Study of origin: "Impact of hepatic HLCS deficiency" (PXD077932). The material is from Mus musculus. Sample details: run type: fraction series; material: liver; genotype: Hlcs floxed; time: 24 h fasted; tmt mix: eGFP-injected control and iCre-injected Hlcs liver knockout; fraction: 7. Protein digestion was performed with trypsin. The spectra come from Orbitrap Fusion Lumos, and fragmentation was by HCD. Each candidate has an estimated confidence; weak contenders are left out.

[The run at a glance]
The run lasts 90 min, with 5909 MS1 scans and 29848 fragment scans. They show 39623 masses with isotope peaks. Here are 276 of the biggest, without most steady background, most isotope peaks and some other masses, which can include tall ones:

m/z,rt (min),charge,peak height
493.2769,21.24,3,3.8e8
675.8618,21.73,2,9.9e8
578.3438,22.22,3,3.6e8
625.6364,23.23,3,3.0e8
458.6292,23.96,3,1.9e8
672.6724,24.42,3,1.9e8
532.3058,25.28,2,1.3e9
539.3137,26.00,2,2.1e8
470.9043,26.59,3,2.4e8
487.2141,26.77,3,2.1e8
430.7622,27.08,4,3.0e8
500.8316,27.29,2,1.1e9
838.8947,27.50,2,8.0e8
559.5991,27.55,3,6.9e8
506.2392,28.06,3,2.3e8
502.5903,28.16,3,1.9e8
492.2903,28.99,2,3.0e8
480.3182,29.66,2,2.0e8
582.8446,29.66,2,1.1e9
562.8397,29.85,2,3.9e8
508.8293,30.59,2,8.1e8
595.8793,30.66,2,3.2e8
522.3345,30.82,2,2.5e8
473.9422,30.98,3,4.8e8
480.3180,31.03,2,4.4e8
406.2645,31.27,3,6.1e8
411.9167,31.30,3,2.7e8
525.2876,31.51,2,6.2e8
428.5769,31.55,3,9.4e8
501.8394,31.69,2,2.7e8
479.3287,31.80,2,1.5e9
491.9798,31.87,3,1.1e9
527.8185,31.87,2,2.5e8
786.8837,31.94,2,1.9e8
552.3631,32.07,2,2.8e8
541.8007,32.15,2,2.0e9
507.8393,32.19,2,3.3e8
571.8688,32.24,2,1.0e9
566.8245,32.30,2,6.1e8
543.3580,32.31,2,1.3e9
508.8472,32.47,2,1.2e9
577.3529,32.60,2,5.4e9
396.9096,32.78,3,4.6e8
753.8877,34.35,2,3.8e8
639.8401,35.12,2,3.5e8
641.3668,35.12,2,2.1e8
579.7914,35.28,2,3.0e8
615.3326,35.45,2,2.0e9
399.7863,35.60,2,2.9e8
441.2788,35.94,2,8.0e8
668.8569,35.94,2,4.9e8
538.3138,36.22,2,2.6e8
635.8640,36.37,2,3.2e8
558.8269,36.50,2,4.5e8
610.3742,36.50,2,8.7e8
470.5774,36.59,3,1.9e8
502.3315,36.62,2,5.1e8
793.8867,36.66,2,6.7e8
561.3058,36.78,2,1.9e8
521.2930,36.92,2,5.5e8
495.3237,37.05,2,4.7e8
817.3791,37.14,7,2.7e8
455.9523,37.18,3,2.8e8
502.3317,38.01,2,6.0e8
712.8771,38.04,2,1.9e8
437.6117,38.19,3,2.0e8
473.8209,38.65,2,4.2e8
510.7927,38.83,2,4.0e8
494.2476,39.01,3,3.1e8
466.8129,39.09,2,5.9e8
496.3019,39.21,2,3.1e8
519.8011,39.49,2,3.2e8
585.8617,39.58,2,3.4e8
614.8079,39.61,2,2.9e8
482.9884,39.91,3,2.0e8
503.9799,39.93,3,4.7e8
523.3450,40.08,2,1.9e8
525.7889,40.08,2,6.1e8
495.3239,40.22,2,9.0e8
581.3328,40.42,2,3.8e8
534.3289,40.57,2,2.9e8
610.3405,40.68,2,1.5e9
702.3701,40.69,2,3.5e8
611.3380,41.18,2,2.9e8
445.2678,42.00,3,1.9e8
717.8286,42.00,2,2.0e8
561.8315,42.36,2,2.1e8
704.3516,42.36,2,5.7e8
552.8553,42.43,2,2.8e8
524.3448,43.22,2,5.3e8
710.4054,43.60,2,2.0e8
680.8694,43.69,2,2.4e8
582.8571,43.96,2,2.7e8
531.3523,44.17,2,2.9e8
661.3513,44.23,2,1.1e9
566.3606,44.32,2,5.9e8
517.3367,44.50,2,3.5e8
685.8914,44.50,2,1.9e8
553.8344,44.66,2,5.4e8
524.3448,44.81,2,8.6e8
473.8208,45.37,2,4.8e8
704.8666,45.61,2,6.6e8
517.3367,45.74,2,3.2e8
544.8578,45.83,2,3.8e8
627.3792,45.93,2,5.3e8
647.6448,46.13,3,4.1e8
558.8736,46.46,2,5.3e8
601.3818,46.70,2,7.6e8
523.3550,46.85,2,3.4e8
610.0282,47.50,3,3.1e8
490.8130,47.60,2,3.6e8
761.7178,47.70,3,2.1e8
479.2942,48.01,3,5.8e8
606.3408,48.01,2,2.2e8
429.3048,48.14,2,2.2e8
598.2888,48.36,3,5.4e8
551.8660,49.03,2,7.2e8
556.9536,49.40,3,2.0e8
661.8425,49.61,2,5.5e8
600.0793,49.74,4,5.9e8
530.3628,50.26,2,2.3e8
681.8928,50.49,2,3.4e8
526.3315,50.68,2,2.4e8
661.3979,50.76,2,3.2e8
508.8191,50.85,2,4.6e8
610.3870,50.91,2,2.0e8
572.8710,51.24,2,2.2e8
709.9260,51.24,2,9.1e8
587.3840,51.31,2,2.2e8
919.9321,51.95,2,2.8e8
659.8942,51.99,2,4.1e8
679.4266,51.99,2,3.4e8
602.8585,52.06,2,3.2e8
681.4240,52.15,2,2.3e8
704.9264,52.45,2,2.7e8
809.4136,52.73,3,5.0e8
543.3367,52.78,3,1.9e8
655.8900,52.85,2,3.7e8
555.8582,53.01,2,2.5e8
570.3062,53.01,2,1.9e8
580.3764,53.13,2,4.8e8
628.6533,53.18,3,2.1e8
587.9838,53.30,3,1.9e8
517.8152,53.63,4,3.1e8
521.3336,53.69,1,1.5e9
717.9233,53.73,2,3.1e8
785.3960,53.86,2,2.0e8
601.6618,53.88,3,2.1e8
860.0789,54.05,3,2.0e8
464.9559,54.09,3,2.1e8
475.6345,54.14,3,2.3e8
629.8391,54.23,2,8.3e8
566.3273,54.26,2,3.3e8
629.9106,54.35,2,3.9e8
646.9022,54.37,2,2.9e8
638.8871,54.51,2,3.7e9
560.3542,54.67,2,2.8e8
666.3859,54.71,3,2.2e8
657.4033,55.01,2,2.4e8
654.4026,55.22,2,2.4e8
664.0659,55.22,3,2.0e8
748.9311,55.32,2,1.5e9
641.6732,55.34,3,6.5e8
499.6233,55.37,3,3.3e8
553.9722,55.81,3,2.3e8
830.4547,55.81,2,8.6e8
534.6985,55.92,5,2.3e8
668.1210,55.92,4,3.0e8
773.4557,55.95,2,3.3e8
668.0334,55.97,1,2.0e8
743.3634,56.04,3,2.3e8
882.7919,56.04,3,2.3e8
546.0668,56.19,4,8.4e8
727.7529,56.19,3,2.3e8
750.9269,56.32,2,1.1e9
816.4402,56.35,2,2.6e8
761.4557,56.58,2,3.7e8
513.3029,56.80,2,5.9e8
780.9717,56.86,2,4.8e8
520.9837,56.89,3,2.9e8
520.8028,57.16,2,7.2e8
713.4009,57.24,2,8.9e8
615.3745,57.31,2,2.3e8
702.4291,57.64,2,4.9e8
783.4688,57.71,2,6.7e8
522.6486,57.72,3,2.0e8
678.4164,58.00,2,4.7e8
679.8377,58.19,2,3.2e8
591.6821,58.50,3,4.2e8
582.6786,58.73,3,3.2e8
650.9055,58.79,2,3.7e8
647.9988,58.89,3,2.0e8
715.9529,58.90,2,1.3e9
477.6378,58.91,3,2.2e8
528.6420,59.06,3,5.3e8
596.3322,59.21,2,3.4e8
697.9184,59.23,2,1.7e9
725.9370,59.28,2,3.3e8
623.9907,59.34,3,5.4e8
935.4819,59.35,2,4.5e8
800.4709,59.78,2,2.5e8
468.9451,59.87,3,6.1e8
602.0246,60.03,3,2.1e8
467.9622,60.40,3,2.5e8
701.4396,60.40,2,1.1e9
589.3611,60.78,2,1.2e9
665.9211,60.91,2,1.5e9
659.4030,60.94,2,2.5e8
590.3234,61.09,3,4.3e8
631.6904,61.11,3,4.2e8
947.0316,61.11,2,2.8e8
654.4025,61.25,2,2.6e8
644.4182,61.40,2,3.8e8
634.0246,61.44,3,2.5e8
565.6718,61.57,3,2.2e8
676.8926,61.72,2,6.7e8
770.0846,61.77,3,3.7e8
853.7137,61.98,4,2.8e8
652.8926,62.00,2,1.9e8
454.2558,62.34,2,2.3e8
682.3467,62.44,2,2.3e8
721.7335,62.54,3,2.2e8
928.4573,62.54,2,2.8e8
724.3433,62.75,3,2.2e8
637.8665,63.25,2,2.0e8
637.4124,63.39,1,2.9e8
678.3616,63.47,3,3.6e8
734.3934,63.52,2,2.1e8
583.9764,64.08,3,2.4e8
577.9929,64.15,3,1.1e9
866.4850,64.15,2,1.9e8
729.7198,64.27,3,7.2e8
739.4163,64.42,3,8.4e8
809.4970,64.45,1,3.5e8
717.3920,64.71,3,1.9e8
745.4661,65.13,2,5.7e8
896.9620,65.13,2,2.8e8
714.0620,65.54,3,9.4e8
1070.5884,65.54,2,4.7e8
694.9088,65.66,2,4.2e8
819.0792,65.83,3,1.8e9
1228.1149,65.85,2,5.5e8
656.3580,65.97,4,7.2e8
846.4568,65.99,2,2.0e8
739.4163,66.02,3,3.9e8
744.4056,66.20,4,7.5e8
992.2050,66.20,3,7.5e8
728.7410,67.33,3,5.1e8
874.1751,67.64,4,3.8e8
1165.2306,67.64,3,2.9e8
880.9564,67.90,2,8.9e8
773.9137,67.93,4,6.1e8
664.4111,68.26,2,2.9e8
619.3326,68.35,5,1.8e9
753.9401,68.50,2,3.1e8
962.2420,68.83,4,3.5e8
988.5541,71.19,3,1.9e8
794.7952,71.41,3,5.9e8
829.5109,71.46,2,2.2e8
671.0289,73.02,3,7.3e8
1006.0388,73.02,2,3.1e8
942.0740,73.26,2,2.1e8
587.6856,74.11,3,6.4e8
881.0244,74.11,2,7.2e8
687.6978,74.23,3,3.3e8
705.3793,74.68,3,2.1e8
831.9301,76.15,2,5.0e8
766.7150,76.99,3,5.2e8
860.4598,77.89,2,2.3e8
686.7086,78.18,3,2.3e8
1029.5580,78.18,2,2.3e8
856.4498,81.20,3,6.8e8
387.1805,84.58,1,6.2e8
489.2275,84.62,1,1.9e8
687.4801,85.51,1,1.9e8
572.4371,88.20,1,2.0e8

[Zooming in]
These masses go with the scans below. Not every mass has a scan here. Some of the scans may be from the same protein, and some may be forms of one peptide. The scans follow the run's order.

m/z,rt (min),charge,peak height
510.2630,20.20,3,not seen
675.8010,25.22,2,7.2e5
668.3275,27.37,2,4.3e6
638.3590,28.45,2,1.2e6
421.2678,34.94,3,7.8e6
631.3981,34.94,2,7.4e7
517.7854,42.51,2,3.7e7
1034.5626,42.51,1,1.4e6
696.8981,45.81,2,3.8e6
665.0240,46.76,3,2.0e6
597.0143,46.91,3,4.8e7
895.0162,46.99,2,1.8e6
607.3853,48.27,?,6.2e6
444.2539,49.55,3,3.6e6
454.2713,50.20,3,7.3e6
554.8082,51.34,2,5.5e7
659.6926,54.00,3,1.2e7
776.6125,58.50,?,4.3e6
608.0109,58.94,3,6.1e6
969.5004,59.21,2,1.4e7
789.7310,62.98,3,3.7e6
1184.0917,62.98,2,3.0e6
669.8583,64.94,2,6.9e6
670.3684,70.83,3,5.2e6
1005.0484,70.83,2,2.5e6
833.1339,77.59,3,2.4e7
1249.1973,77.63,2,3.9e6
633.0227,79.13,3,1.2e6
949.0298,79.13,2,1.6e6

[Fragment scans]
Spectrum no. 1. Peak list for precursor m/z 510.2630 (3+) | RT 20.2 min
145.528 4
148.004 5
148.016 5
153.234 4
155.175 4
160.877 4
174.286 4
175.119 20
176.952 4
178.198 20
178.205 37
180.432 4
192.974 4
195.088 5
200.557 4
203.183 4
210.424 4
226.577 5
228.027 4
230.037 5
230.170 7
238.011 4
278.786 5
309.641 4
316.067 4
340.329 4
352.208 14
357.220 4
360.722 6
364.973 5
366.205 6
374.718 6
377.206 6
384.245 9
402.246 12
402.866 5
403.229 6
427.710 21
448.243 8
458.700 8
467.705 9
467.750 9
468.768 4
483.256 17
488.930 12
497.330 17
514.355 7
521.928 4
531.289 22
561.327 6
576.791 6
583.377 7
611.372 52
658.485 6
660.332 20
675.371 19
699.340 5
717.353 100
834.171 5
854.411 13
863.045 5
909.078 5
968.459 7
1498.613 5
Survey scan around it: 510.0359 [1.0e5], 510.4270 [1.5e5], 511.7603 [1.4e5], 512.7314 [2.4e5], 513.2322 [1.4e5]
Best hit: [TMT6plex]-M[Oxidation]ALNHGEEQVR, firm
From: Bisphosphoglycerate mutase (Bpgm, P15327)
Peaks accounted for: 175.12 [y1], 195.09 [internal-HG], 230.17 [intact tag], 377.21 [b1], 384.25 [b2-CH4SO], 402.25 [y3], 427.71 [y7 2+], 448.24 [b2], 488.93 [p-CH4SO 3+], 497.33 [b3-CH4SO], 531.29 [y4], 561.33 [b3], 576.79 [y10 2+], 611.37 [b4-CH4SO], 660.33 [y5], 675.37 [b4], 699.34 [y6-H2O], 717.35 [y6], 854.41 [y7], 968.46 [y8]

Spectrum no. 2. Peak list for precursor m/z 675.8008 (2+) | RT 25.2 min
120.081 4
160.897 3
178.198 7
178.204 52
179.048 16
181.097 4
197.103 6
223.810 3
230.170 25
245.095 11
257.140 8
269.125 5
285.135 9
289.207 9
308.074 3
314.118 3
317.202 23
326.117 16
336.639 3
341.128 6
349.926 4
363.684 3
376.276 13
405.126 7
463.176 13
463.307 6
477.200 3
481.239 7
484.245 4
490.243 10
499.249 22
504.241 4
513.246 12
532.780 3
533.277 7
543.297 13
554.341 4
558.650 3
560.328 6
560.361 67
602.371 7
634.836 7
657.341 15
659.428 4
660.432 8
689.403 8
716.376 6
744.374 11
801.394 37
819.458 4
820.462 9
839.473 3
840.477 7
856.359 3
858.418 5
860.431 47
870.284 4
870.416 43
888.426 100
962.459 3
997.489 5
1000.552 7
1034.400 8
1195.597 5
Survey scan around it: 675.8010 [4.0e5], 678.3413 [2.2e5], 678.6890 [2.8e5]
Best hit: [TMT6plex]-SPENSGSHFC[Carbamidomethyl], firm
From: Molybdenum cofactor sulfurase (Mocos, Q14CH1)
Peaks accounted for: 120.08 [immonium F], 179.05 [y1], 230.17 [intact tag], 257.14 [internal-HF-CO], 285.14 [internal-HF], 289.21 [a1], 317.20 [b1], 326.12 [y2], 463.18 [y3], 504.24 [b8-H2O 2+], 513.25 [b8 2+], 543.30 [b3], 657.34 [b4], 716.38 [a5], 744.37 [b5], 801.39 [b6], 860.43 [a7], 870.42 [b7-H2O], 888.43 [b7], 1034.40 [y9]

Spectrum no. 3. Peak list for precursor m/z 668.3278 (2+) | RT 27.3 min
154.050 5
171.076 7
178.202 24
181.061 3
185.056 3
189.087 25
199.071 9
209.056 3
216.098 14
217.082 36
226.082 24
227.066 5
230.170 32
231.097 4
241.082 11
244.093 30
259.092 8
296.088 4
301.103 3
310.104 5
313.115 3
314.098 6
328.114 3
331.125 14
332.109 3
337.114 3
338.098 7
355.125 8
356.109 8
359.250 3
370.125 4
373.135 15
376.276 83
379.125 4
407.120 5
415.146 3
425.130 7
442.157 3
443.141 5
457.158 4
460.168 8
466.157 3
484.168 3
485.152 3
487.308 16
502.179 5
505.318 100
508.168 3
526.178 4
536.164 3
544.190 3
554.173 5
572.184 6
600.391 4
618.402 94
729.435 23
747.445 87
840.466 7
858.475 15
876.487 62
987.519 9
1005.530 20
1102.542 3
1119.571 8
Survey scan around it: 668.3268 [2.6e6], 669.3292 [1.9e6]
Best hit: SENEEELEK[TMT6plex], firm
From: Metaxin-1 (Mtx1, P47802)
Peaks accounted for: 189.09 [a2], 199.07 [b2-H2O], 216.10 [internal-EN-CO], 217.08 [b2], 226.08 [internal-EN-H2O], 230.17 [intact tag], 231.10 [internal-EE-CO], 241.08 [internal-EE-H2O], 244.09 [internal-EN], 259.09 [internal-EE], 313.12 [b3-H2O], 314.10 [b3-NH3], 331.13 [b3], 355.13 [internal-ENE-H2O], 359.25 [y1-NH3], 373.14 [internal-ENE], 376.28 [y1], 442.16 [b4-H2O], 443.14 [b4-NH3], 460.17 [b4], 487.31 [y2-H2O], 502.18 [internal-ENEE], 505.32 [y2], 572.18 [b5-NH3], 600.39 [y3-H2O], 618.40 [y3], 729.44 [y4-H2O], 747.45 [y4], 858.48 [y5-H2O], 876.49 [y5], 987.52 [y6-H2O], 1005.53 [y6], 1102.54 [y7-NH3], 1119.57 [y7]

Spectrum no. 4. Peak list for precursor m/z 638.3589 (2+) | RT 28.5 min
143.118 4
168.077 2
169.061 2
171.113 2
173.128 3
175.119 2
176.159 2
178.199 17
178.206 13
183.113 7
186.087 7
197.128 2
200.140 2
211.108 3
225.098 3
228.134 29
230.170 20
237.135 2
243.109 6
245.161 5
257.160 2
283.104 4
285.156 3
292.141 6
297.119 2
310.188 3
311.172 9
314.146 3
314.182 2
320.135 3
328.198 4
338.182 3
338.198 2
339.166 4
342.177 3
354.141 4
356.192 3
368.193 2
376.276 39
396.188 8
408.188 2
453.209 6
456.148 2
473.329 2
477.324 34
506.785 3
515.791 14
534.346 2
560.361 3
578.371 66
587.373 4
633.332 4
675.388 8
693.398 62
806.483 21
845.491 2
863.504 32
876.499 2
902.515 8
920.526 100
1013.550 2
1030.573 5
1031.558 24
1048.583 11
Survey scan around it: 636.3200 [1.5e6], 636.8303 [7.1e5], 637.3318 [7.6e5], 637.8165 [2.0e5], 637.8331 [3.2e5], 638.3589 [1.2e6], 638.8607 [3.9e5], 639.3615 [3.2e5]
Best hit: GAVQGGLDTTK[TMT6plex], firm
From: Perilipin-4 (Plin4, O88492)
Peaks accounted for: 143.12 [internal-AV-CO], 171.11 [internal-AV], 186.09 [internal-QG], 200.14 [a3], 228.13 [b3], 230.17 [intact tag], 243.11 [internal-QGG], 285.16 [internal-VQG], 328.20 [a4], 338.18 [b4-H2O], 339.17 [b4-NH3], 342.18 [internal-VQGG], 356.19 [b4], 376.28 [y1], 396.19 [b5-NH3], 453.21 [b6-NH3], 477.32 [y2], 515.79 [y8-H2O 2+], 560.36 [y3-H2O], 578.37 [y3], 675.39 [y4-H2O], 693.40 [y4], 806.48 [y5], 845.49 [y6-H2O], 863.50 [y6], 902.52 [y7-H2O], 920.53 [y7], 1030.57 [y8-H2O], 1031.56 [y8-NH3], 1048.58 [y8]

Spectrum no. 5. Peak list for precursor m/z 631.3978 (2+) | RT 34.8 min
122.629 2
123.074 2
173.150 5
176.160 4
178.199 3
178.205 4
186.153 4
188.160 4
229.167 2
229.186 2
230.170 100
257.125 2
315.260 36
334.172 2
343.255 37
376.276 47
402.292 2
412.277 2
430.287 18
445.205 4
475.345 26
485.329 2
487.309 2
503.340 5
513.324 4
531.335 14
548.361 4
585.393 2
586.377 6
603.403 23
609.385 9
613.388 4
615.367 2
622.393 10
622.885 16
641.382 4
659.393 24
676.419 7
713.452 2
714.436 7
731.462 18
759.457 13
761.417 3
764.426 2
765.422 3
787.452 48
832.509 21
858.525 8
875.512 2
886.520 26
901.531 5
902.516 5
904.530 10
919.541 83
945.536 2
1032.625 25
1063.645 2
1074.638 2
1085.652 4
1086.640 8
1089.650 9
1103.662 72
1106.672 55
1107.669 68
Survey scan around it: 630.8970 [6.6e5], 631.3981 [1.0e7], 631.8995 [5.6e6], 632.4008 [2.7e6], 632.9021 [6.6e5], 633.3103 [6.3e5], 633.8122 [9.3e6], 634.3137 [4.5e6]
Best hit: [TMT6plex]-ISTQQVK[TMT6plex], firm
From: Glutathione S-transferase kappa 1 (Gstk1, Q9DCM2)
Peaks accounted for: 230.17 [intact tag], 257.13 [internal-QQ], 315.26 [a1], 343.26 [b1], 376.28 [y1], 402.29 [a2], 412.28 [b2-H2O], 430.29 [b2], 445.21 [internal-STQQ], 475.35 [y2], 503.34 [a3], 513.32 [b3-H2O], 531.34 [b3], 585.39 [y3-H2O], 586.38 [y3-NH3], 603.40 [y3], 622.39 [p-H2O 2+], 622.89 [p-NH3 2+], 641.38 [b4-H2O], 659.39 [b4], 713.45 [y4-H2O], 714.44 [y4-NH3], 731.46 [y4], 759.46 [a5], 787.45 [b5], 832.51 [y5], 858.53 [a6], 886.52 [b6], 901.53 [y6-H2O], 902.52 [y6-NH3], 919.54 [y6]

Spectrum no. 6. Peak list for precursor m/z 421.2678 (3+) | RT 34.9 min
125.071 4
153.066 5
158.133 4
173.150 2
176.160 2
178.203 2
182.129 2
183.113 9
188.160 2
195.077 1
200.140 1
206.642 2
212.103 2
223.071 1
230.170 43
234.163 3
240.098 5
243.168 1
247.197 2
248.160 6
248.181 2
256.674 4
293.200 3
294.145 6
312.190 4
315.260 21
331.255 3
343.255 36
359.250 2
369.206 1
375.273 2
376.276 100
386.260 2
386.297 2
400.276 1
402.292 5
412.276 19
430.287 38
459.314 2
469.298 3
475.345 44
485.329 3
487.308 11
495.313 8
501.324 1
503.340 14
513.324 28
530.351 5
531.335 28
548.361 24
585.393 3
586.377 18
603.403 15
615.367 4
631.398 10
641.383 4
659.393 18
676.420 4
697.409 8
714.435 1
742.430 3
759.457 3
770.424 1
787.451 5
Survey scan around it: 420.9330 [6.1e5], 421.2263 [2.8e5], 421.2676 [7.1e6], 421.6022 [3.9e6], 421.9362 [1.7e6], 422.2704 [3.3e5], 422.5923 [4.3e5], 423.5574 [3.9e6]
Same neutral mass as scan 5, in a different charge state and at about the same time. Shared peaks include that scan's b1, b2, b3, b4, b5, y1, y2 and y3.
Best hit: [TMT6plex]-ISTQQVK[TMT6plex], firm
From: Glutathione S-transferase kappa 1 (Gstk1, Q9DCM2)
Peaks accounted for: 230.17 [intact tag], 315.26 [a1], 343.26 [b1], 359.25 [y1-NH3], 376.28 [y1], 402.29 [a2], 412.28 [b2-H2O], 430.29 [b2], 475.35 [y2], 503.34 [a3], 513.32 [b3-H2O], 531.34 [b3], 585.39 [y3-H2O], 586.38 [y3-NH3], 603.40 [y3], 631.40 [p 2+], 641.38 [b4-H2O], 659.39 [b4], 714.44 [y4-NH3], 759.46 [a5], 770.42 [b5-NH3], 787.45 [b5]

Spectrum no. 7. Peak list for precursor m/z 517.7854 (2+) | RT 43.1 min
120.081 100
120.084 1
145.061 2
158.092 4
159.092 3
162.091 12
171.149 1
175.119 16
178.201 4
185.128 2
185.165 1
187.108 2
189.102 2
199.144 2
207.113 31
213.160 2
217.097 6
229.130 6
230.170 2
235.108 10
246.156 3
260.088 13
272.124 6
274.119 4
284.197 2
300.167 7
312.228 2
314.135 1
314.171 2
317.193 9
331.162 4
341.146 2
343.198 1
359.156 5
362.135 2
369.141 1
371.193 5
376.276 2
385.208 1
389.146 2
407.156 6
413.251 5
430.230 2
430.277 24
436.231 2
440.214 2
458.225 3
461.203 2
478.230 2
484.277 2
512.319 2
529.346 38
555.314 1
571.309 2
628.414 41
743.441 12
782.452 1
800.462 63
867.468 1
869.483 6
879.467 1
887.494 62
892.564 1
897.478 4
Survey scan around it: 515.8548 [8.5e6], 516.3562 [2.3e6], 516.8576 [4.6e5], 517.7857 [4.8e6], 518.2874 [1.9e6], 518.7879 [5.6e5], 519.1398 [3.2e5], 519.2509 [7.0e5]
Best hit: FSGDVVLAAR, firm
From: Carbonyl reductase [NADPH] 1 (Cbr1, P48758)
Peaks accounted for: 120.08 [immonium F], 145.06 [internal-SG], 158.09 [y1-NH3], 171.15 [internal-VV-CO], 175.12 [y1], 185.13 [internal-LA], 185.17 [internal-VL-CO], 199.14 [internal-VV], 207.11 [a2], 213.16 [internal-VL], 217.10 [b2-H2O], 229.13 [y2-NH3], 235.11 [b2], 246.16 [y2], 260.09 [internal-SGD], 272.12 [internal-GDV], 274.12 [b3-H2O], 284.20 [internal-VLA], 300.17 [y3-NH3], 312.23 [internal-VVL], 314.17 [internal-DVV], 317.19 [y3], 359.16 [internal-SGDV], 371.19 [internal-GDVV], 389.15 [b4-H2O], 407.16 [b4], 413.25 [y4-NH3], 430.28 [y4], 512.32 [y5-NH3], 529.35 [y5], 628.41 [y6], 743.44 [y7], 782.45 [y8-H2O], 800.46 [y8], 869.48 [y9-H2O], 887.49 [y9]

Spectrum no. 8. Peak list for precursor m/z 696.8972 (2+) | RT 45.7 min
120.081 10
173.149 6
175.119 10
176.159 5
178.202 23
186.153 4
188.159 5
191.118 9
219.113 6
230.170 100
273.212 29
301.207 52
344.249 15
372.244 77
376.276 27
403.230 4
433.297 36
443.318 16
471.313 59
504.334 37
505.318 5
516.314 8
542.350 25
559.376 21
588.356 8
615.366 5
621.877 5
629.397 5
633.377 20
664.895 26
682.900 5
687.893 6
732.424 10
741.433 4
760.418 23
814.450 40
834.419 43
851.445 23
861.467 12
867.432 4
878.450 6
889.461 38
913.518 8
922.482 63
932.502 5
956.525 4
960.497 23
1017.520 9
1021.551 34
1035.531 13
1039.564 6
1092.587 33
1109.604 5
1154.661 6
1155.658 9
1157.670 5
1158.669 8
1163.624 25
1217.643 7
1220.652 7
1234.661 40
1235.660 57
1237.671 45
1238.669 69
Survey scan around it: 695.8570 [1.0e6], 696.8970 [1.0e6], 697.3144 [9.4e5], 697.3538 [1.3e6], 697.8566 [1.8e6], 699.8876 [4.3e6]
Best hit: [TMT6plex]-QIAW[Dioxidation]EQK[TMT6plex], good
From: DNA polymerase zeta catalytic subunit (Rev3l, Q61493)
Peaks accounted for: 230.17 [intact tag], 376.28 [y1], 443.32 [a2], 471.31 [b2], 504.33 [y2], 542.35 [b3], 615.37 [y3-H2O], 633.38 [y3], 687.89 [p-H2O 2+], 732.42 [a4], 760.42 [b4], 834.42 [y4-NH3], 851.45 [y4], 861.47 [a5], 889.46 [b5], 922.48 [y5], 1017.52 [b6]

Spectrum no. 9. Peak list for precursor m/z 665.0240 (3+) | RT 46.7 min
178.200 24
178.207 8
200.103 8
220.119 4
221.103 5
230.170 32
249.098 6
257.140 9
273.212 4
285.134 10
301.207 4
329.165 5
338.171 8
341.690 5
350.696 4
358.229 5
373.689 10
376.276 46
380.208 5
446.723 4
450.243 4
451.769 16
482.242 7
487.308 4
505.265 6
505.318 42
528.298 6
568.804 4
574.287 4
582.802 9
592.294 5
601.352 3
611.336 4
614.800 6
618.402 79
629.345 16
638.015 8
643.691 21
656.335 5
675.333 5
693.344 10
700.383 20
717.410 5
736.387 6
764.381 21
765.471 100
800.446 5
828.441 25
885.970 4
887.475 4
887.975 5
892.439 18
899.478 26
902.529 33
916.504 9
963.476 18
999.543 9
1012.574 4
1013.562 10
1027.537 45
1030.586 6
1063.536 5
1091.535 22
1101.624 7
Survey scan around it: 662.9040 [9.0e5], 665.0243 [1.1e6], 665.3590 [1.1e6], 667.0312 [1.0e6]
Best hit: [TMT6plex]-AGM[Oxidation]STAQAQHFLEK[TMT6plex], firm
From: Glutathione S-transferase kappa 1 (Gstk1, Q9DCM2)
Peaks accounted for: 200.10 [internal-AQ], 230.17 [intact tag], 257.14 [internal-HF-CO], 273.21 [a1], 285.13 [internal-HF], 301.21 [b1], 358.23 [b2], 376.28 [y1], 451.77 [y5 2+], 487.31 [y2-H2O], 505.27 [b3], 505.32 [y2], 528.30 [b4-CH4SO], 574.29 [b4-H2O], 592.29 [b4], 614.80 [b10 2+], 618.40 [y3], 629.35 [b5-CH4SO], 643.69 [p-CH4SO 3+], 675.33 [b5-H2O], 693.34 [b5], 700.38 [b6-CH4SO], 736.39 [y11-NH3 2+], 764.38 [b6], 765.47 [y4], 828.44 [b7-CH4SO], 892.44 [b7], 899.48 [b8-CH4SO], 902.53 [y5], 963.48 [b8], 1012.57 [y6-H2O], 1013.56 [y6-NH3], 1027.54 [b9-CH4SO], 1030.59 [y6], 1063.54 [a9], 1091.54 [b9], 1101.62 [y7]

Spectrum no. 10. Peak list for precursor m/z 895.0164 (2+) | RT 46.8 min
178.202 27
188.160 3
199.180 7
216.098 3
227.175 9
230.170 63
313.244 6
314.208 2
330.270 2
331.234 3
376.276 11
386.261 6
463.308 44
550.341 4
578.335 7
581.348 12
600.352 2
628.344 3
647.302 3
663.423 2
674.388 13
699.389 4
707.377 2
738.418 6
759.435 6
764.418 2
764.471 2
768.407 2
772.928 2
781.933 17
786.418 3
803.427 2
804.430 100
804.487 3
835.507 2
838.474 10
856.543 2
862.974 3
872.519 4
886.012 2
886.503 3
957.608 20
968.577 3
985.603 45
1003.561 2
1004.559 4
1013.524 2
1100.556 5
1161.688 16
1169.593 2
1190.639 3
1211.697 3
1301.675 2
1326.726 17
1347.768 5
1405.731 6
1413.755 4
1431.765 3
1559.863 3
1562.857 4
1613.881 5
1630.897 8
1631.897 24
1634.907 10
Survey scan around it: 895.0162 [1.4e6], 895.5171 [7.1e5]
Best hit: ILSQWK[TMT6plex]PEDSK[TMT6plex], firm
From: Kynurenine/alpha-aminoadipate aminotransferase, mitochondrial (Aadat, Q9WVM8)
Peaks accounted for: 199.18 [a2], 216.10 [internal-SQ], 227.18 [b2], 230.17 [intact tag], 314.21 [b3], 376.28 [y1], 463.31 [y2], 578.34 [y3], 581.35 [y6 2+], 600.35 [a5], 628.34 [b5], 674.39 [y7 2+], 699.39 [internal-K[TMT6plex]PED], 707.38 [y4], 738.42 [y8 2+], 759.44 [internal-SQWK[TMT6plex]], 772.93 [y9-H2O 2+], 781.93 [y9 2+], 786.42 [y5-H2O], 804.43 [y5], 838.47 [y10 2+], 886.01 [p-H2O 2+], 886.50 [p-NH3 2+], 957.61 [a6], 968.58 [b6-NH3], 985.60 [b6], 1161.69 [y6], 1211.70 [b8], 1326.73 [b9], 1347.77 [y7], 1413.76 [b10], 1562.86 [y9]

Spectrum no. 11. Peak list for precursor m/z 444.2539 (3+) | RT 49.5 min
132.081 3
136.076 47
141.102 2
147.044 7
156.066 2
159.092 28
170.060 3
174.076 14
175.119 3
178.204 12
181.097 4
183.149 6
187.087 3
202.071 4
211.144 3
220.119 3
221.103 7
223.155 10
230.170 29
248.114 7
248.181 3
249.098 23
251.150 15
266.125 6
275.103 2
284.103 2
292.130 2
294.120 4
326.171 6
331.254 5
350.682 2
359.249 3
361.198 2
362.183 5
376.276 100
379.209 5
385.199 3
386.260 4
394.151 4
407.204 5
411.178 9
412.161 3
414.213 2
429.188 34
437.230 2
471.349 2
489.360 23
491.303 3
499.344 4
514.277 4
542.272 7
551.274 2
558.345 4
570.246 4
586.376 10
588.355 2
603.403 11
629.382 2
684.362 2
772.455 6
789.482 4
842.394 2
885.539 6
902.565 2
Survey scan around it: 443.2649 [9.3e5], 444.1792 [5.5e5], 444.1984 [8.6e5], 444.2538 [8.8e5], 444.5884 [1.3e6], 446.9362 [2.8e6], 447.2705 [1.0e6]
Best hit: YQHLWNIK[TMT6plex], firm
From: Glutathione S-transferase kappa 1 (Gstk1, Q9DCM2)
Peaks accounted for: 136.08 [immonium Y], 159.09 [immonium W], 223.16 [internal-HL-CO], 230.17 [intact tag], 251.15 [internal-HL], 266.13 [internal-QH], 275.10 [b2-NH3], 292.13 [b2], 359.25 [y1-NH3], 376.28 [y1], 379.21 [internal-QHL], 411.18 [b3-H2O], 412.16 [b3-NH3], 414.21 [internal-LWN], 429.19 [b3], 437.23 [internal-HLW], 471.35 [y2-H2O], 489.36 [y2], 514.28 [a4], 542.27 [b4], 551.27 [internal-HLWN], 586.38 [y3-NH3], 603.40 [y3], 772.46 [y4-NH3], 789.48 [y4], 842.39 [b6], 885.54 [y5-NH3], 902.57 [y5]

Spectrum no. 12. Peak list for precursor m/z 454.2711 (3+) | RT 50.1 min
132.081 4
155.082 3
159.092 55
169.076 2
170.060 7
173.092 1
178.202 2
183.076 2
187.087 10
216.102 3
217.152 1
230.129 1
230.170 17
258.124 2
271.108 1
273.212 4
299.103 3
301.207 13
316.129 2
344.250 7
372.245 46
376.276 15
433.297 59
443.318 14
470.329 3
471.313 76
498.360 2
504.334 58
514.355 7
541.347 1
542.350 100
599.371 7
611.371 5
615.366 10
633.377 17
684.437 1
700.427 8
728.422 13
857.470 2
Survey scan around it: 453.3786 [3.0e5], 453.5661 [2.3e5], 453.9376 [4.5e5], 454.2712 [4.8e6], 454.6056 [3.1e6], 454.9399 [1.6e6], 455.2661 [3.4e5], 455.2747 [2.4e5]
Best hit: [TMT6plex]-AAVAWEAGK[TMT6plex], good
Peaks accounted for: 159.09 [immonium W], 217.15 [y2 2+], 230.13 [internal-AW-CO], 230.17 [intact tag], 258.12 [internal-AW], 273.21 [a1], 301.21 [b1], 316.13 [internal-WE], 344.25 [a2], 372.25 [b2], 376.28 [y1], 433.30 [y2], 443.32 [a3], 471.31 [b3], 504.33 [y3], 514.36 [a4], 542.35 [b4], 615.37 [y4-H2O], 633.38 [y4], 728.42 [b5], 857.47 [b6]

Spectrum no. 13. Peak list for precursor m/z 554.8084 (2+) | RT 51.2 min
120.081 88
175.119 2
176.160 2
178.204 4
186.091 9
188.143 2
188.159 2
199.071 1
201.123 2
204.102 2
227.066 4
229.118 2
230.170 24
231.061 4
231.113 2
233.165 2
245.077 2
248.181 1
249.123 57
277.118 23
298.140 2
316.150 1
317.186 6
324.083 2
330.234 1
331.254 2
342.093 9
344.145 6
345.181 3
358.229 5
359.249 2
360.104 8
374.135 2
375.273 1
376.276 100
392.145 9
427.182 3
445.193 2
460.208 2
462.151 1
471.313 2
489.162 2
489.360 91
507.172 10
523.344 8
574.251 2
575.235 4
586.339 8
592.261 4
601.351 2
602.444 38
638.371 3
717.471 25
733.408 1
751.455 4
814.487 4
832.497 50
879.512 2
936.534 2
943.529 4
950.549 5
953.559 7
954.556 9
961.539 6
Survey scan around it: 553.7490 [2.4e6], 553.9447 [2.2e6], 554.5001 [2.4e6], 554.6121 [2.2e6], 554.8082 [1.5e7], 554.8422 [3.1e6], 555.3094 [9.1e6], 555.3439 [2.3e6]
Best hit: FEDDLIK[TMT6plex], firm
From: Kynurenine/alpha-aminoadipate aminotransferase, mitochondrial (Aadat, Q9WVM8)
Peaks accounted for: 120.08 [immonium F], 201.12 [internal-DL-CO], 227.07 [internal-ED-H2O], 229.12 [internal-DL], 230.17 [intact tag], 231.06 [internal-DD], 245.08 [internal-ED], 249.12 [a2], 277.12 [b2], 342.09 [internal-EDD-H2O], 344.15 [internal-DDL], 359.25 [y1-NH3], 360.10 [internal-EDD], 374.14 [b3-H2O], 376.28 [y1], 392.15 [b3], 489.16 [b4-H2O], 489.36 [y2], 507.17 [b4], 602.44 [y3], 717.47 [y4], 814.49 [y5-H2O], 832.50 [y5], 943.53 [y6-H2O], 961.54 [y6]

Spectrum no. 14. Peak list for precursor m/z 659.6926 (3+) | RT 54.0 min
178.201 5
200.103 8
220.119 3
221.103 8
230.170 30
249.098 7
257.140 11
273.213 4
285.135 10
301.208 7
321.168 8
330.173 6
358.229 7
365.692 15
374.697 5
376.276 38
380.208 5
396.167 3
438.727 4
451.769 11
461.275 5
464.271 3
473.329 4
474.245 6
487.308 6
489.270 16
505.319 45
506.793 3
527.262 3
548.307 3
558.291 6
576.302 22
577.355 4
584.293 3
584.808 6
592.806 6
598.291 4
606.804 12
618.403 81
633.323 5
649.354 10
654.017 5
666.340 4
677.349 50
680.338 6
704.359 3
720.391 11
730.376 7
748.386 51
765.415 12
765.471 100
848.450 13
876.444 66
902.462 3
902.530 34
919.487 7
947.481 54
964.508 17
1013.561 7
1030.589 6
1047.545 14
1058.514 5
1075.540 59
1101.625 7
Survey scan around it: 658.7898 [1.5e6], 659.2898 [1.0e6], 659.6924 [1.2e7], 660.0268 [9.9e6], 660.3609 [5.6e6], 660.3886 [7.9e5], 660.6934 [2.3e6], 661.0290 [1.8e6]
Against scan 9, the neutral mass is about 15.99 Da lighter. The peaks in common include that scan's y1, y2, y3, y4, y5, y5 2+, y6 and y7. Shifted by that mass: that scan's b3 to 489.27, b4 to 576.30, b5 to 677.35, b6 to 748.39, b7 to 876.44.
Best hit: [TMT6plex]-AGMSTAQAQHFLEK[TMT6plex], firm
From: Glutathione S-transferase kappa 1 (Gstk1, Q9DCM2)
Peaks accounted for: 200.10 [internal-AQ], 230.17 [intact tag], 257.14 [internal-HF-CO], 273.21 [a1], 285.14 [internal-HF], 301.21 [b1], 358.23 [b2], 376.28 [y1], 451.77 [y5 2+], 461.28 [a3], 487.31 [y2-H2O], 489.27 [b3], 505.32 [y2], 506.79 [y6-H2O 2+], 527.26 [internal-HFLE], 548.31 [a4], 558.29 [b4-H2O], 576.30 [b4], 598.29 [b10-NH3 2+], 606.80 [b10 2+], 618.40 [y3], 649.35 [a5], 654.02 [p-NH3 3+], 677.35 [b5], 680.34 [b11 2+], 720.39 [a6], 730.38 [b6-H2O], 748.39 [b6], 765.47 [y4], 848.45 [a7], 876.44 [b7], 902.53 [y5], 919.49 [a8], 947.48 [b8], 1013.56 [y6-NH3], 1030.59 [y6], 1047.55 [a9], 1058.51 [b9-NH3], 1075.54 [b9], 1101.63 [y7]

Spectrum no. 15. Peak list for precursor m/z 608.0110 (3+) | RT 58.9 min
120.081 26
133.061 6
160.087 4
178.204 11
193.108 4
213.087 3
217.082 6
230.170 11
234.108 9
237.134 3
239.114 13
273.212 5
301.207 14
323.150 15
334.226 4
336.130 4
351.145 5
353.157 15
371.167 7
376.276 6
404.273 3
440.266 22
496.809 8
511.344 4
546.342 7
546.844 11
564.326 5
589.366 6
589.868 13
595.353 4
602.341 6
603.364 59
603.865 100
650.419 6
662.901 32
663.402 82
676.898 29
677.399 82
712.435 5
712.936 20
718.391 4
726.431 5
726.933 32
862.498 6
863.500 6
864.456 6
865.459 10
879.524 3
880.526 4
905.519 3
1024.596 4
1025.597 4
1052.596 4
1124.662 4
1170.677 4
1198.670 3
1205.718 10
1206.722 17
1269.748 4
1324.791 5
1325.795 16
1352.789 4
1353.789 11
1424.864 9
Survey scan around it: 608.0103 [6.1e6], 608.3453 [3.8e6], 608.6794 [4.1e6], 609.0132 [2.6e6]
Best hit: [TMT6plex]-APIRPDIVNFVHTN, firm
From: Large ribosomal subunit protein uL4 (Rpl4, Q9D8E6)
Peaks accounted for: 120.08 [immonium F], 133.06 [y1], 217.08 [y2-NH3], 230.17 [intact tag], 234.11 [y2], 273.21 [a1], 301.21 [b1], 334.23 [b4 2+], 353.16 [y3-H2O], 371.17 [y3], 440.27 [b6 2+], 496.81 [b7 2+], 511.34 [b3], 546.34 [b8 2+], 603.36 [b9 2+], 650.42 [b4-NH3], 676.90 [b10 2+], 726.43 [b11 2+], 862.50 [b6-NH3], 863.50 [b6-NH3 M+1], 879.52 [b6], 880.53 [b6 M+1], 1205.72 [b9], 1324.79 [a10], 1352.79 [b10]

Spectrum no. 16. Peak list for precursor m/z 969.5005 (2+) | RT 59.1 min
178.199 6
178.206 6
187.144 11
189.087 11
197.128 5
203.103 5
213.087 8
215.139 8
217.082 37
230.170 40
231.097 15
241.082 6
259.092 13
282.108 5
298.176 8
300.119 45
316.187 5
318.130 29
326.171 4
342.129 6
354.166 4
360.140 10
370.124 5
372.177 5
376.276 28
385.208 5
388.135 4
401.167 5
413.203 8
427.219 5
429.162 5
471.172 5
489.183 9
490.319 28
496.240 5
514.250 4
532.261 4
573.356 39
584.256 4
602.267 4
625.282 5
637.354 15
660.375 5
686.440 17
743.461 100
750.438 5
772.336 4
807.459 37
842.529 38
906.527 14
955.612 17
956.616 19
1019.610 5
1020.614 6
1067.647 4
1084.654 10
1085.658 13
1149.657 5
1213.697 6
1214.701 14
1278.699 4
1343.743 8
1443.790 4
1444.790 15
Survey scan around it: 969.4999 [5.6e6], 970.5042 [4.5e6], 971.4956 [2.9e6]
Best hit: SETITEEELVGLM[Oxidation]NK[TMT6plex], firm
From: Carbonyl reductase [NADPH] 1 (Cbr1, P48758)
Peaks accounted for: 189.09 [a2], 217.08 [b2], 230.17 [intact tag], 298.18 [internal-TIT-H2O], 300.12 [b3-H2O], 316.19 [internal-TIT], 318.13 [b3], 342.13 [internal-TEE-H2O], 354.17 [internal-EEL-H2O], 360.14 [internal-TEE], 370.12 [internal-EEE-H2O], 372.18 [internal-EEL], 376.28 [y1], 388.14 [internal-EEE], 413.20 [b4-H2O], 489.18 [internal-TEEE], 490.32 [y2], 514.25 [b5-H2O], 532.26 [b5], 573.36 [y3-CH4SO], 637.35 [y3], 686.44 [y4-CH4SO], 743.46 [y5-CH4SO], 750.44 [y4], 772.34 [b7-H2O], 807.46 [y5], 842.53 [y6-CH4SO], 906.53 [y6], 955.61 [y7-CH4SO], 956.62 [y7-CH4SO M+1], 1019.61 [y7], 1020.61 [y7 M+1], 1084.65 [y8-CH4SO], 1085.66 [y8-CH4SO M+1], 1213.70 [y9-CH4SO], 1443.79 [y11-CH4SO]

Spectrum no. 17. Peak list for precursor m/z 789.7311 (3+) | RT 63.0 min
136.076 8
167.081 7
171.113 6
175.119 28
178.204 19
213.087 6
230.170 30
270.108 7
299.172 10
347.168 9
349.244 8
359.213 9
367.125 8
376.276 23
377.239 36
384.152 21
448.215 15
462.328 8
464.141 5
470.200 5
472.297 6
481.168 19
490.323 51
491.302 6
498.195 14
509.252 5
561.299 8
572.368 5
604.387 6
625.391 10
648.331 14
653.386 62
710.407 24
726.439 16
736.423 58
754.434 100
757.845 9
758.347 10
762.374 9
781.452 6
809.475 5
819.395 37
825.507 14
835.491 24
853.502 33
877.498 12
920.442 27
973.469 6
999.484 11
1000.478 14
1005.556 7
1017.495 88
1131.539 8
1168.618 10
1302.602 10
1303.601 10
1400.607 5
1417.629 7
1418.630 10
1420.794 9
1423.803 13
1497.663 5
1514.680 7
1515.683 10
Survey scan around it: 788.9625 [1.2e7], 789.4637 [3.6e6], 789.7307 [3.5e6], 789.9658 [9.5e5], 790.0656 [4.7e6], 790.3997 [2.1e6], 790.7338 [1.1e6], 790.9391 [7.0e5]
Best hit: [TMT6plex]-FLYTVPN[Deamidated]GNNPTGNSLTGDR, good; alternatively [TMT6plex]-FLYTVPNGN[Deamidated]NPTGNSLTGDR, speculative
The peaks do not settle the modification site.
From: Kynurenine/alpha-aminoadipate aminotransferase, mitochondrial (Aadat, Q9WVM8)
Peaks accounted for (best match): 136.08 [immonium Y], 175.12 [y1], 213.09 [internal-PN[Deamidated]], 230.17 [intact tag], 270.11 [internal-PN[Deamidated]G], 347.17 [y3], 349.24 [a1], 377.24 [b1], 384.15 [internal-PN[Deamidated]GN], 448.22 [y4], 462.33 [a2], 490.32 [b2], 498.20 [internal-PN[Deamidated]GNN], 509.25 [y10 2+], 561.30 [y5], 625.39 [a3], 648.33 [y6], 653.39 [b3], 726.44 [a4], 736.42 [b4-H2O], 754.43 [b4], 757.85 [y15 2+], 758.35 [y15 2+ M+1], 762.37 [y7], 819.40 [y8], 825.51 [a5], 835.49 [b5-H2O], 853.50 [b5], 920.44 [y9], 999.48 [y10-H2O], 1000.48 [y10-NH3], 1017.50 [y10], 1131.54 [y11], 1302.60 [y13], 1303.60 [y13 M+1], 1400.61 [y14-NH3], 1417.63 [y14], 1418.63 [y14 M+1], 1497.66 [y15-NH3], 1514.68 [y15], 1515.68 [y15 M+1]

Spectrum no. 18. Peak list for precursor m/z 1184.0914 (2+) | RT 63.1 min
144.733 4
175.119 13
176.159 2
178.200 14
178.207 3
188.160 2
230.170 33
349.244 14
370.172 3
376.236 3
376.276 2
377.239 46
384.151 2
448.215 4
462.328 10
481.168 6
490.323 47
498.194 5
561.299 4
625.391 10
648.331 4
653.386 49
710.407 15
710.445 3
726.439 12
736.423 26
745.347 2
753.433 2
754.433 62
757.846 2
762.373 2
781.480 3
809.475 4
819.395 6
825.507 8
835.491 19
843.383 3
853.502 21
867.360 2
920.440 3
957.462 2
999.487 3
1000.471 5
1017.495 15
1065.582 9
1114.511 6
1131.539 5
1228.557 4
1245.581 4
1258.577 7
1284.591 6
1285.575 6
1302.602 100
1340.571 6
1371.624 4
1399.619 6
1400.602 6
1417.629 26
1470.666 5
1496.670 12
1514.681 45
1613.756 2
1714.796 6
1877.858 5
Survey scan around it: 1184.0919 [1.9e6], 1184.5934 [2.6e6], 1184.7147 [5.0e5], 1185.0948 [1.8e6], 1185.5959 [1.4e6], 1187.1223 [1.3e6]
The same neutral mass as scan 17, in a different charge state and at about the same time. Shared peaks include scan 17's y8, y9, y10, y11, y13, y14, y15 and y15 2+.
Best hit: [TMT6plex]-FLYTVPN[Deamidated]GNNPTGNSLTGDR, firm
From: Kynurenine/alpha-aminoadipate aminotransferase, mitochondrial (Aadat, Q9WVM8)
Peaks accounted for: 175.12 [y1], 230.17 [intact tag], 349.24 [a1], 370.17 [internal-NPTG], 377.24 [b1], 384.15 [internal-PN[Deamidated]GN], 448.22 [y4], 462.33 [a2], 490.32 [b2], 498.19 [internal-PN[Deamidated]GNN], 561.30 [y5], 625.39 [a3], 648.33 [y6], 653.39 [b3], 726.44 [a4], 736.42 [b4-H2O], 745.35 [y7-NH3], 754.43 [b4], 757.85 [y15 2+], 762.37 [y7], 819.40 [y8], 825.51 [a5], 835.49 [b5-H2O], 853.50 [b5], 920.44 [y9], 999.49 [y10-H2O], 1000.47 [y10-NH3], 1017.50 [y10], 1065.58 [b7], 1114.51 [y11-NH3], 1131.54 [y11], 1228.56 [y12-NH3], 1245.58 [y12], 1284.59 [y13-H2O], 1285.58 [y13-NH3], 1302.60 [y13], 1399.62 [y14-H2O], 1400.60 [y14-NH3], 1417.63 [y14], 1496.67 [y15-H2O], 1514.68 [y15], 1613.76 [y16], 1714.80 [y17], 1877.86 [y18]

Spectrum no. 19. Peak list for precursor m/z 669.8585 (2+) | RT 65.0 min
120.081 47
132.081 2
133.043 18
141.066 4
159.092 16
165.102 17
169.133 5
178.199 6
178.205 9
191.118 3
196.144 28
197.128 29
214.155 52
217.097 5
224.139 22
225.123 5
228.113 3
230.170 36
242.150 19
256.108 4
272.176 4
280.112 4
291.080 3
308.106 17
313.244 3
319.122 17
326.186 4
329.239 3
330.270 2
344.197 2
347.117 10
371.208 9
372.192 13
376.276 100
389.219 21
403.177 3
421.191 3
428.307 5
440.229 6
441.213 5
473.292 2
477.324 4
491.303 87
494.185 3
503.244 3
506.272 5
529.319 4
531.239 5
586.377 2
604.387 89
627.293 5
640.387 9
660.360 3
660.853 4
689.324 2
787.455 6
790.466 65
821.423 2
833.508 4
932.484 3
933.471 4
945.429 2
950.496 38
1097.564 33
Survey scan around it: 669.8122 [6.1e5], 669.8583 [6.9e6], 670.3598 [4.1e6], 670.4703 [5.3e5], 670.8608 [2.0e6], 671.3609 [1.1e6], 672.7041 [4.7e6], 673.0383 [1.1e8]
Best hit: QLFC[Carbamidomethyl]WIDK[TMT6plex], tentative; alternatively QLFC[Carbamidomethyl]WLDK[TMT6plex], tentative
The sequence fits with Ile and with Leu.
From: Phosphatidylinositol transfer protein alpha isoform (Pitpna, P53810) (or a close relative)
Peaks accounted for (best match): 120.08 [immonium F], 133.04 [immonium C(cam)], 159.09 [immonium W], 214.16 [a2], 224.14 [b2-H2O], 225.12 [b2-NH3], 230.17 [intact tag], 242.15 [b2], 280.11 [internal-FC[Carbamidomethyl]-CO], 308.11 [internal-FC[Carbamidomethyl]], 319.12 [internal-C[Carbamidomethyl]W-CO], 347.12 [internal-C[Carbamidomethyl]W], 371.21 [b3-H2O], 372.19 [b3-NH3], 376.28 [y1], 389.22 [b3], 421.19 [internal-LFC[Carbamidomethyl]], 473.29 [y2-H2O], 491.30 [y2], 494.19 [internal-FC[Carbamidomethyl]W], 531.24 [b4-H2O], 586.38 [y3-H2O], 604.39 [y3], 660.85 [p-H2O 2+], 790.47 [y4], 932.48 [y5-H2O], 933.47 [y5-NH3], 945.43 [b7-H2O], 950.50 [y5], 1097.56 [y6]

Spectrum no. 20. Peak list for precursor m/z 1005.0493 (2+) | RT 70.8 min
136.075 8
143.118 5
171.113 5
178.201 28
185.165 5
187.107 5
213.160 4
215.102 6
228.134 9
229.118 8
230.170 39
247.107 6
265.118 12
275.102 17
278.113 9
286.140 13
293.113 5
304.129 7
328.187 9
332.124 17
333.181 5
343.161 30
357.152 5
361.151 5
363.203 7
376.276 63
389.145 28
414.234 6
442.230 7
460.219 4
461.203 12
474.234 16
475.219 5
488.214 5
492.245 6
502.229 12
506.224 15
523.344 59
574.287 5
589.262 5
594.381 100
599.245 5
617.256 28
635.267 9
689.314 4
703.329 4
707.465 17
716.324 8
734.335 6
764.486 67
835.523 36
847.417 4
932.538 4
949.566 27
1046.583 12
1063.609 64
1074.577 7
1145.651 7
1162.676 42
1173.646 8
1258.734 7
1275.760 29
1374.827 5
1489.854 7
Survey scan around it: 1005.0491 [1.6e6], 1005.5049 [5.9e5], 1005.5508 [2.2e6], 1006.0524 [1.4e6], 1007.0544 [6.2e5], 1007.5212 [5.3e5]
Best hit: EYGGLDVLVNNAGIAFK[TMT6plex], firm
From: Carbonyl reductase [NADPH] 1 (Cbr1, P48758)
Peaks accounted for: 136.08 [immonium Y], 143.12 [internal-GL-CO], 171.11 [internal-GL], 185.17 [internal-VL-CO], 187.11 [internal-DV-CO], 213.16 [internal-VL], 215.10 [internal-DV], 228.13 [internal-GGL], 229.12 [internal-LD], 230.17 [intact tag], 265.12 [a2], 275.10 [b2-H2O], 278.11 [internal-YGG], 286.14 [internal-GLD], 293.11 [b2], 328.19 [internal-LDV], 332.12 [b3-H2O], 343.16 [internal-GGLD], 357.15 [internal-NNAG], 376.28 [y1], 389.15 [b4-H2O], 502.23 [b5-H2O], 523.34 [y2], 594.38 [y3], 617.26 [b6-H2O], 635.27 [b6], 707.47 [y4], 716.32 [b7-H2O], 734.34 [b7], 764.49 [y5], 835.52 [y6], 847.42 [b8], 932.54 [y7-NH3], 949.57 [y7], 1046.58 [y8-NH3], 1063.61 [y8], 1145.65 [y9-NH3], 1162.68 [y9], 1258.73 [y10-NH3], 1275.76 [y10], 1374.83 [y11], 1489.85 [y12]

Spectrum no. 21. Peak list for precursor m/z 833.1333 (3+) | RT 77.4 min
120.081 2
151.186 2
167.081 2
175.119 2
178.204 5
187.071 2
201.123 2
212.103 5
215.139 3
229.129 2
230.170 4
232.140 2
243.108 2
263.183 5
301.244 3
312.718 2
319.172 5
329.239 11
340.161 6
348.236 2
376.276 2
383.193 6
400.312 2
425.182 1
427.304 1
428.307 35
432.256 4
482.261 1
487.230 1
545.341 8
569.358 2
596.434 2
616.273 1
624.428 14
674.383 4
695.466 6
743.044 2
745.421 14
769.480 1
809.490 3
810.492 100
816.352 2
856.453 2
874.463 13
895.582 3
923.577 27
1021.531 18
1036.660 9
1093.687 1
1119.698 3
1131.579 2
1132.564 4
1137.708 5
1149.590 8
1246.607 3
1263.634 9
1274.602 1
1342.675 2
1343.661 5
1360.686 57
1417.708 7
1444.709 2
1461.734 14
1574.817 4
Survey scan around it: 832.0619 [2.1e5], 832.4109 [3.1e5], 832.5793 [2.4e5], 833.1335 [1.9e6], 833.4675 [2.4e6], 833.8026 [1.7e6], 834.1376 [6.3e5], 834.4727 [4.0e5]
Best hit: [TMT6plex]-VVPVADIITPNQFEAELLSGR, firm
From: Pyridoxal kinase (Pdxk, Q8K183)
Peaks accounted for: 120.08 [immonium F], 175.12 [y1], 187.07 [internal-AD], 201.12 [internal-LS], 212.10 [internal-PN], 215.14 [internal-IT], 230.17 [intact tag], 232.14 [y2], 243.11 [internal-NQ], 301.24 [a1], 319.17 [y3], 329.24 [b1], 340.16 [internal-PNQ], 383.19 [internal-PVAD], 400.31 [a2], 428.31 [b2], 432.26 [y4], 487.23 [internal-PNQF], 545.34 [y5], 596.43 [a4], 616.27 [internal-PNQFE], 624.43 [b4], 674.38 [y6], 695.47 [b5], 745.42 [y7], 810.49 [b6], 856.45 [y8-H2O], 874.46 [y8], 895.58 [a7], 923.58 [b7], 1021.53 [y9], 1036.66 [b8], 1119.70 [b9-H2O], 1131.58 [y10-H2O], 1132.56 [y10-NH3], 1137.71 [b9], 1149.59 [y10], 1246.61 [y11-NH3], 1263.63 [y11], 1342.68 [y12-H2O], 1343.66 [y12-NH3], 1360.69 [y12], 1444.71 [y13-NH3], 1461.73 [y13], 1574.82 [y14]

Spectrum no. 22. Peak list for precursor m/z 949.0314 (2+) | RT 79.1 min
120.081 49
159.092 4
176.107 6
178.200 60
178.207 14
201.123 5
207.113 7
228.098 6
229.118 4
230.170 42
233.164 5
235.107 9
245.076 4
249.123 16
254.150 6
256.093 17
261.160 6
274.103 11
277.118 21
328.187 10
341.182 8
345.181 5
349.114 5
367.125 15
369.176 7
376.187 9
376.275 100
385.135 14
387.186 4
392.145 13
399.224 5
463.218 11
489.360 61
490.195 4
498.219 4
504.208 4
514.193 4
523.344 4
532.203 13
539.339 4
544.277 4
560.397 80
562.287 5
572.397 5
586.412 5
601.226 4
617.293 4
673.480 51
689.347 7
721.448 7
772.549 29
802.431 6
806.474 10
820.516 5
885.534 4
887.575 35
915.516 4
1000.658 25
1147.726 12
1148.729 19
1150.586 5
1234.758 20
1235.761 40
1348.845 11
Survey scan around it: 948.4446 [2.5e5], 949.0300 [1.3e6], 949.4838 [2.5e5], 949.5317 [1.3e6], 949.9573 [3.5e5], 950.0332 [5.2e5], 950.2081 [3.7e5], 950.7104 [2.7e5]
Best hit: FEDGTISFLDVIALK[TMT6plex], firm
From: Molybdenum cofactor sulfurase (Mocos, Q14CH1)
Peaks accounted for: 120.08 [immonium F], 201.12 [internal-IS], 207.11 [internal-SF-CO], 229.12 [internal-LD], 230.17 [intact tag], 233.16 [internal-FL-CO], 235.11 [internal-SF], 245.08 [internal-ED], 249.12 [a2], 256.09 [internal-DGT-H2O], 261.16 [internal-FL], 274.10 [internal-DGT], 277.12 [b2], 328.19 [internal-LDV], 376.19 [internal-FLD], 376.28 [y1], 387.19 [internal-DGTI], 392.15 [b3], 399.22 [internal-DVIA], 463.22 [internal-SFLD], 489.36 [y2], 532.20 [b5-H2O], 560.40 [y3], 673.48 [y4], 772.55 [y5], 887.58 [y6], 1000.66 [y7], 1147.73 [y8], 1234.76 [y9]

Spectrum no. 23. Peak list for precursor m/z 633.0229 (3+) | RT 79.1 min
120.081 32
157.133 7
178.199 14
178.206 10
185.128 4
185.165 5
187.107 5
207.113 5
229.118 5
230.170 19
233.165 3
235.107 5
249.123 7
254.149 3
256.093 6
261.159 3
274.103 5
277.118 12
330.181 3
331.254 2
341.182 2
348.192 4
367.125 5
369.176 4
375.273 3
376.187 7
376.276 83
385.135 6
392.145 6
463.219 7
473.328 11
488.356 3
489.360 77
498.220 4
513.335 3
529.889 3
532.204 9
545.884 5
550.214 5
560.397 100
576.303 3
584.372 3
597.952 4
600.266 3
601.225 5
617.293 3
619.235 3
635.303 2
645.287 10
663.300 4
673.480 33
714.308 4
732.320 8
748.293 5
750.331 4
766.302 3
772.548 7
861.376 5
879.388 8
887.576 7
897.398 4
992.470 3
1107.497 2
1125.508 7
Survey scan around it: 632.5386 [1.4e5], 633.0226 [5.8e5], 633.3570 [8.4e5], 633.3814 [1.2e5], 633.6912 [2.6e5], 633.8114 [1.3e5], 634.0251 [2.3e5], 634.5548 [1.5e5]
Same neutral mass as scan 22, in a different charge state and at about the same time. The peaks in common include scan 22's b2, b3, y1, y2, y3, y4, y5 and y6.
Best hit: FEDGTISFLDVIALK[TMT6plex], firm
From: Molybdenum cofactor sulfurase (Mocos, Q14CH1)
Peaks accounted for: 120.08 [immonium F], 157.13 [internal-IA-CO], 185.13 [internal-IA], 207.11 [internal-SF-CO], 229.12 [internal-LD], 230.17 [intact tag], 233.17 [internal-FL-CO], 235.11 [internal-SF], 249.12 [a2], 256.09 [internal-DGT-H2O], 261.16 [internal-FL], 274.10 [internal-DGT], 277.12 [b2], 330.18 [internal-ISF-H2O], 348.19 [internal-ISF], 376.19 [internal-FLD], 376.28 [y1], 392.15 [b3], 463.22 [internal-SFLD], 489.36 [y2], 532.20 [b5-H2O], 550.21 [b5], 560.40 [y3], 635.30 [a6], 645.29 [b6-H2O], 663.30 [b6], 673.48 [y4], 732.32 [b7-H2O], 750.33 [b7], 772.55 [y5], 879.39 [b8-H2O], 887.58 [y6], 897.40 [b8], 992.47 [b9-H2O], 1107.50 [b10-H2O], 1125.51 [b10]

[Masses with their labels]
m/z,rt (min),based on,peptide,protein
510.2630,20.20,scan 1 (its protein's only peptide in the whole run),[TMT6plex]-M[Oxidation]ALNHGEEQVR,Bpgm (rests on one peptide)
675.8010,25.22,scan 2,[TMT6plex]-SPENSGSHFC[Carbamidomethyl],Mocos
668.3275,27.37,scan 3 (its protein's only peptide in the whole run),SENEEELEK[TMT6plex],Mtx1 (rests on one peptide)
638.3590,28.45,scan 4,GAVQGGLDTTK[TMT6plex],Plin4
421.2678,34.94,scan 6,[TMT6plex]-ISTQQVK[TMT6plex],Gstk1
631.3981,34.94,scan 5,[TMT6plex]-ISTQQVK[TMT6plex],Gstk1
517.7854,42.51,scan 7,FSGDVVLAAR,Cbr1
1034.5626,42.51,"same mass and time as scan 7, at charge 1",FSGDVVLAAR,Cbr1
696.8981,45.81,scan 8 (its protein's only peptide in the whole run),[TMT6plex]-QIAW[Dioxidation]EQK[TMT6plex],Rev3l (rests on one peptide)
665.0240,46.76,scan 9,[TMT6plex]-AGM[Oxidation]STAQAQHFLEK[TMT6plex],Gstk1
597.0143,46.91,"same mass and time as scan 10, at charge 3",ILSQWK[TMT6plex]PEDSK[TMT6plex],Aadat
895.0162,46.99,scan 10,ILSQWK[TMT6plex]PEDSK[TMT6plex],Aadat
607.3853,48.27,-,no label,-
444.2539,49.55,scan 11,YQHLWNIK[TMT6plex],Gstk1
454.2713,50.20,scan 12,[TMT6plex]-AAVAWEAGK[TMT6plex],-
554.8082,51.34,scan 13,FEDDLIK[TMT6plex],Aadat
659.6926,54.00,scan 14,[TMT6plex]-AGMSTAQAQHFLEK[TMT6plex],Gstk1
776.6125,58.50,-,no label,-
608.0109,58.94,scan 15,[TMT6plex]-APIRPDIVNFVHTN,Rpl4
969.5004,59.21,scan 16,SETITEEELVGLM[Oxidation]NK[TMT6plex],Cbr1
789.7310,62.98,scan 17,[TMT6plex]-FLYTVPN[Deamidated]GNNPTGNSLTGDR (site uncertain),Aadat
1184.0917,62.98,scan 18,[TMT6plex]-FLYTVPN[Deamidated]GNNPTGNSLTGDR,Aadat
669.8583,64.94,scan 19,QLFC[Carbamidomethyl]WIDK[TMT6plex] (I or L uncertain),Pitpna (or a close relative)
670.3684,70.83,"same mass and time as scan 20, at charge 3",EYGGLDVLVNNAGIAFK[TMT6plex],Cbr1
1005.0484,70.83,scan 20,EYGGLDVLVNNAGIAFK[TMT6plex],Cbr1
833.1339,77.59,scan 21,[TMT6plex]-VVPVADIITPNQFEAELLSGR,Pdxk
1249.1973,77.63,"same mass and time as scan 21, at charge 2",[TMT6plex]-VVPVADIITPNQFEAELLSGR,Pdxk
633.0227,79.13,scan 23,FEDGTISFLDVIALK[TMT6plex],Mocos
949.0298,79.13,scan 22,FEDGTISFLDVIALK[TMT6plex],Mocos

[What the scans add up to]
- Scans 2, 22 and 23: 2 peptides of Molybdenum cofactor sulfurase (Mocos, Q14CH1). These scans cover residues 137-146 and 315-329 of its 862 residues.
- Scans 5, 6, 9, 11 and 14: 3 peptides of Glutathione S-transferase kappa 1 (Gstk1, Q9DCM2). These scans cover residues 29-36 and 145-165 of its 226 residues.
- Scans 7, 16 and 20: 3 peptides of Carbonyl reductase [NADPH] 1 (Cbr1, P48758). These scans cover residues 29-38, 80-96 and 160-174 of its 277 residues.
- Scans 10, 13, 17 and 18: 3 peptides of Kynurenine/alpha-aminoadipate aminotransferase, mitochondrial (Aadat, Q9WVM8). These scans cover residues 63-69, 174-184 and 193-212 of its 425 residues.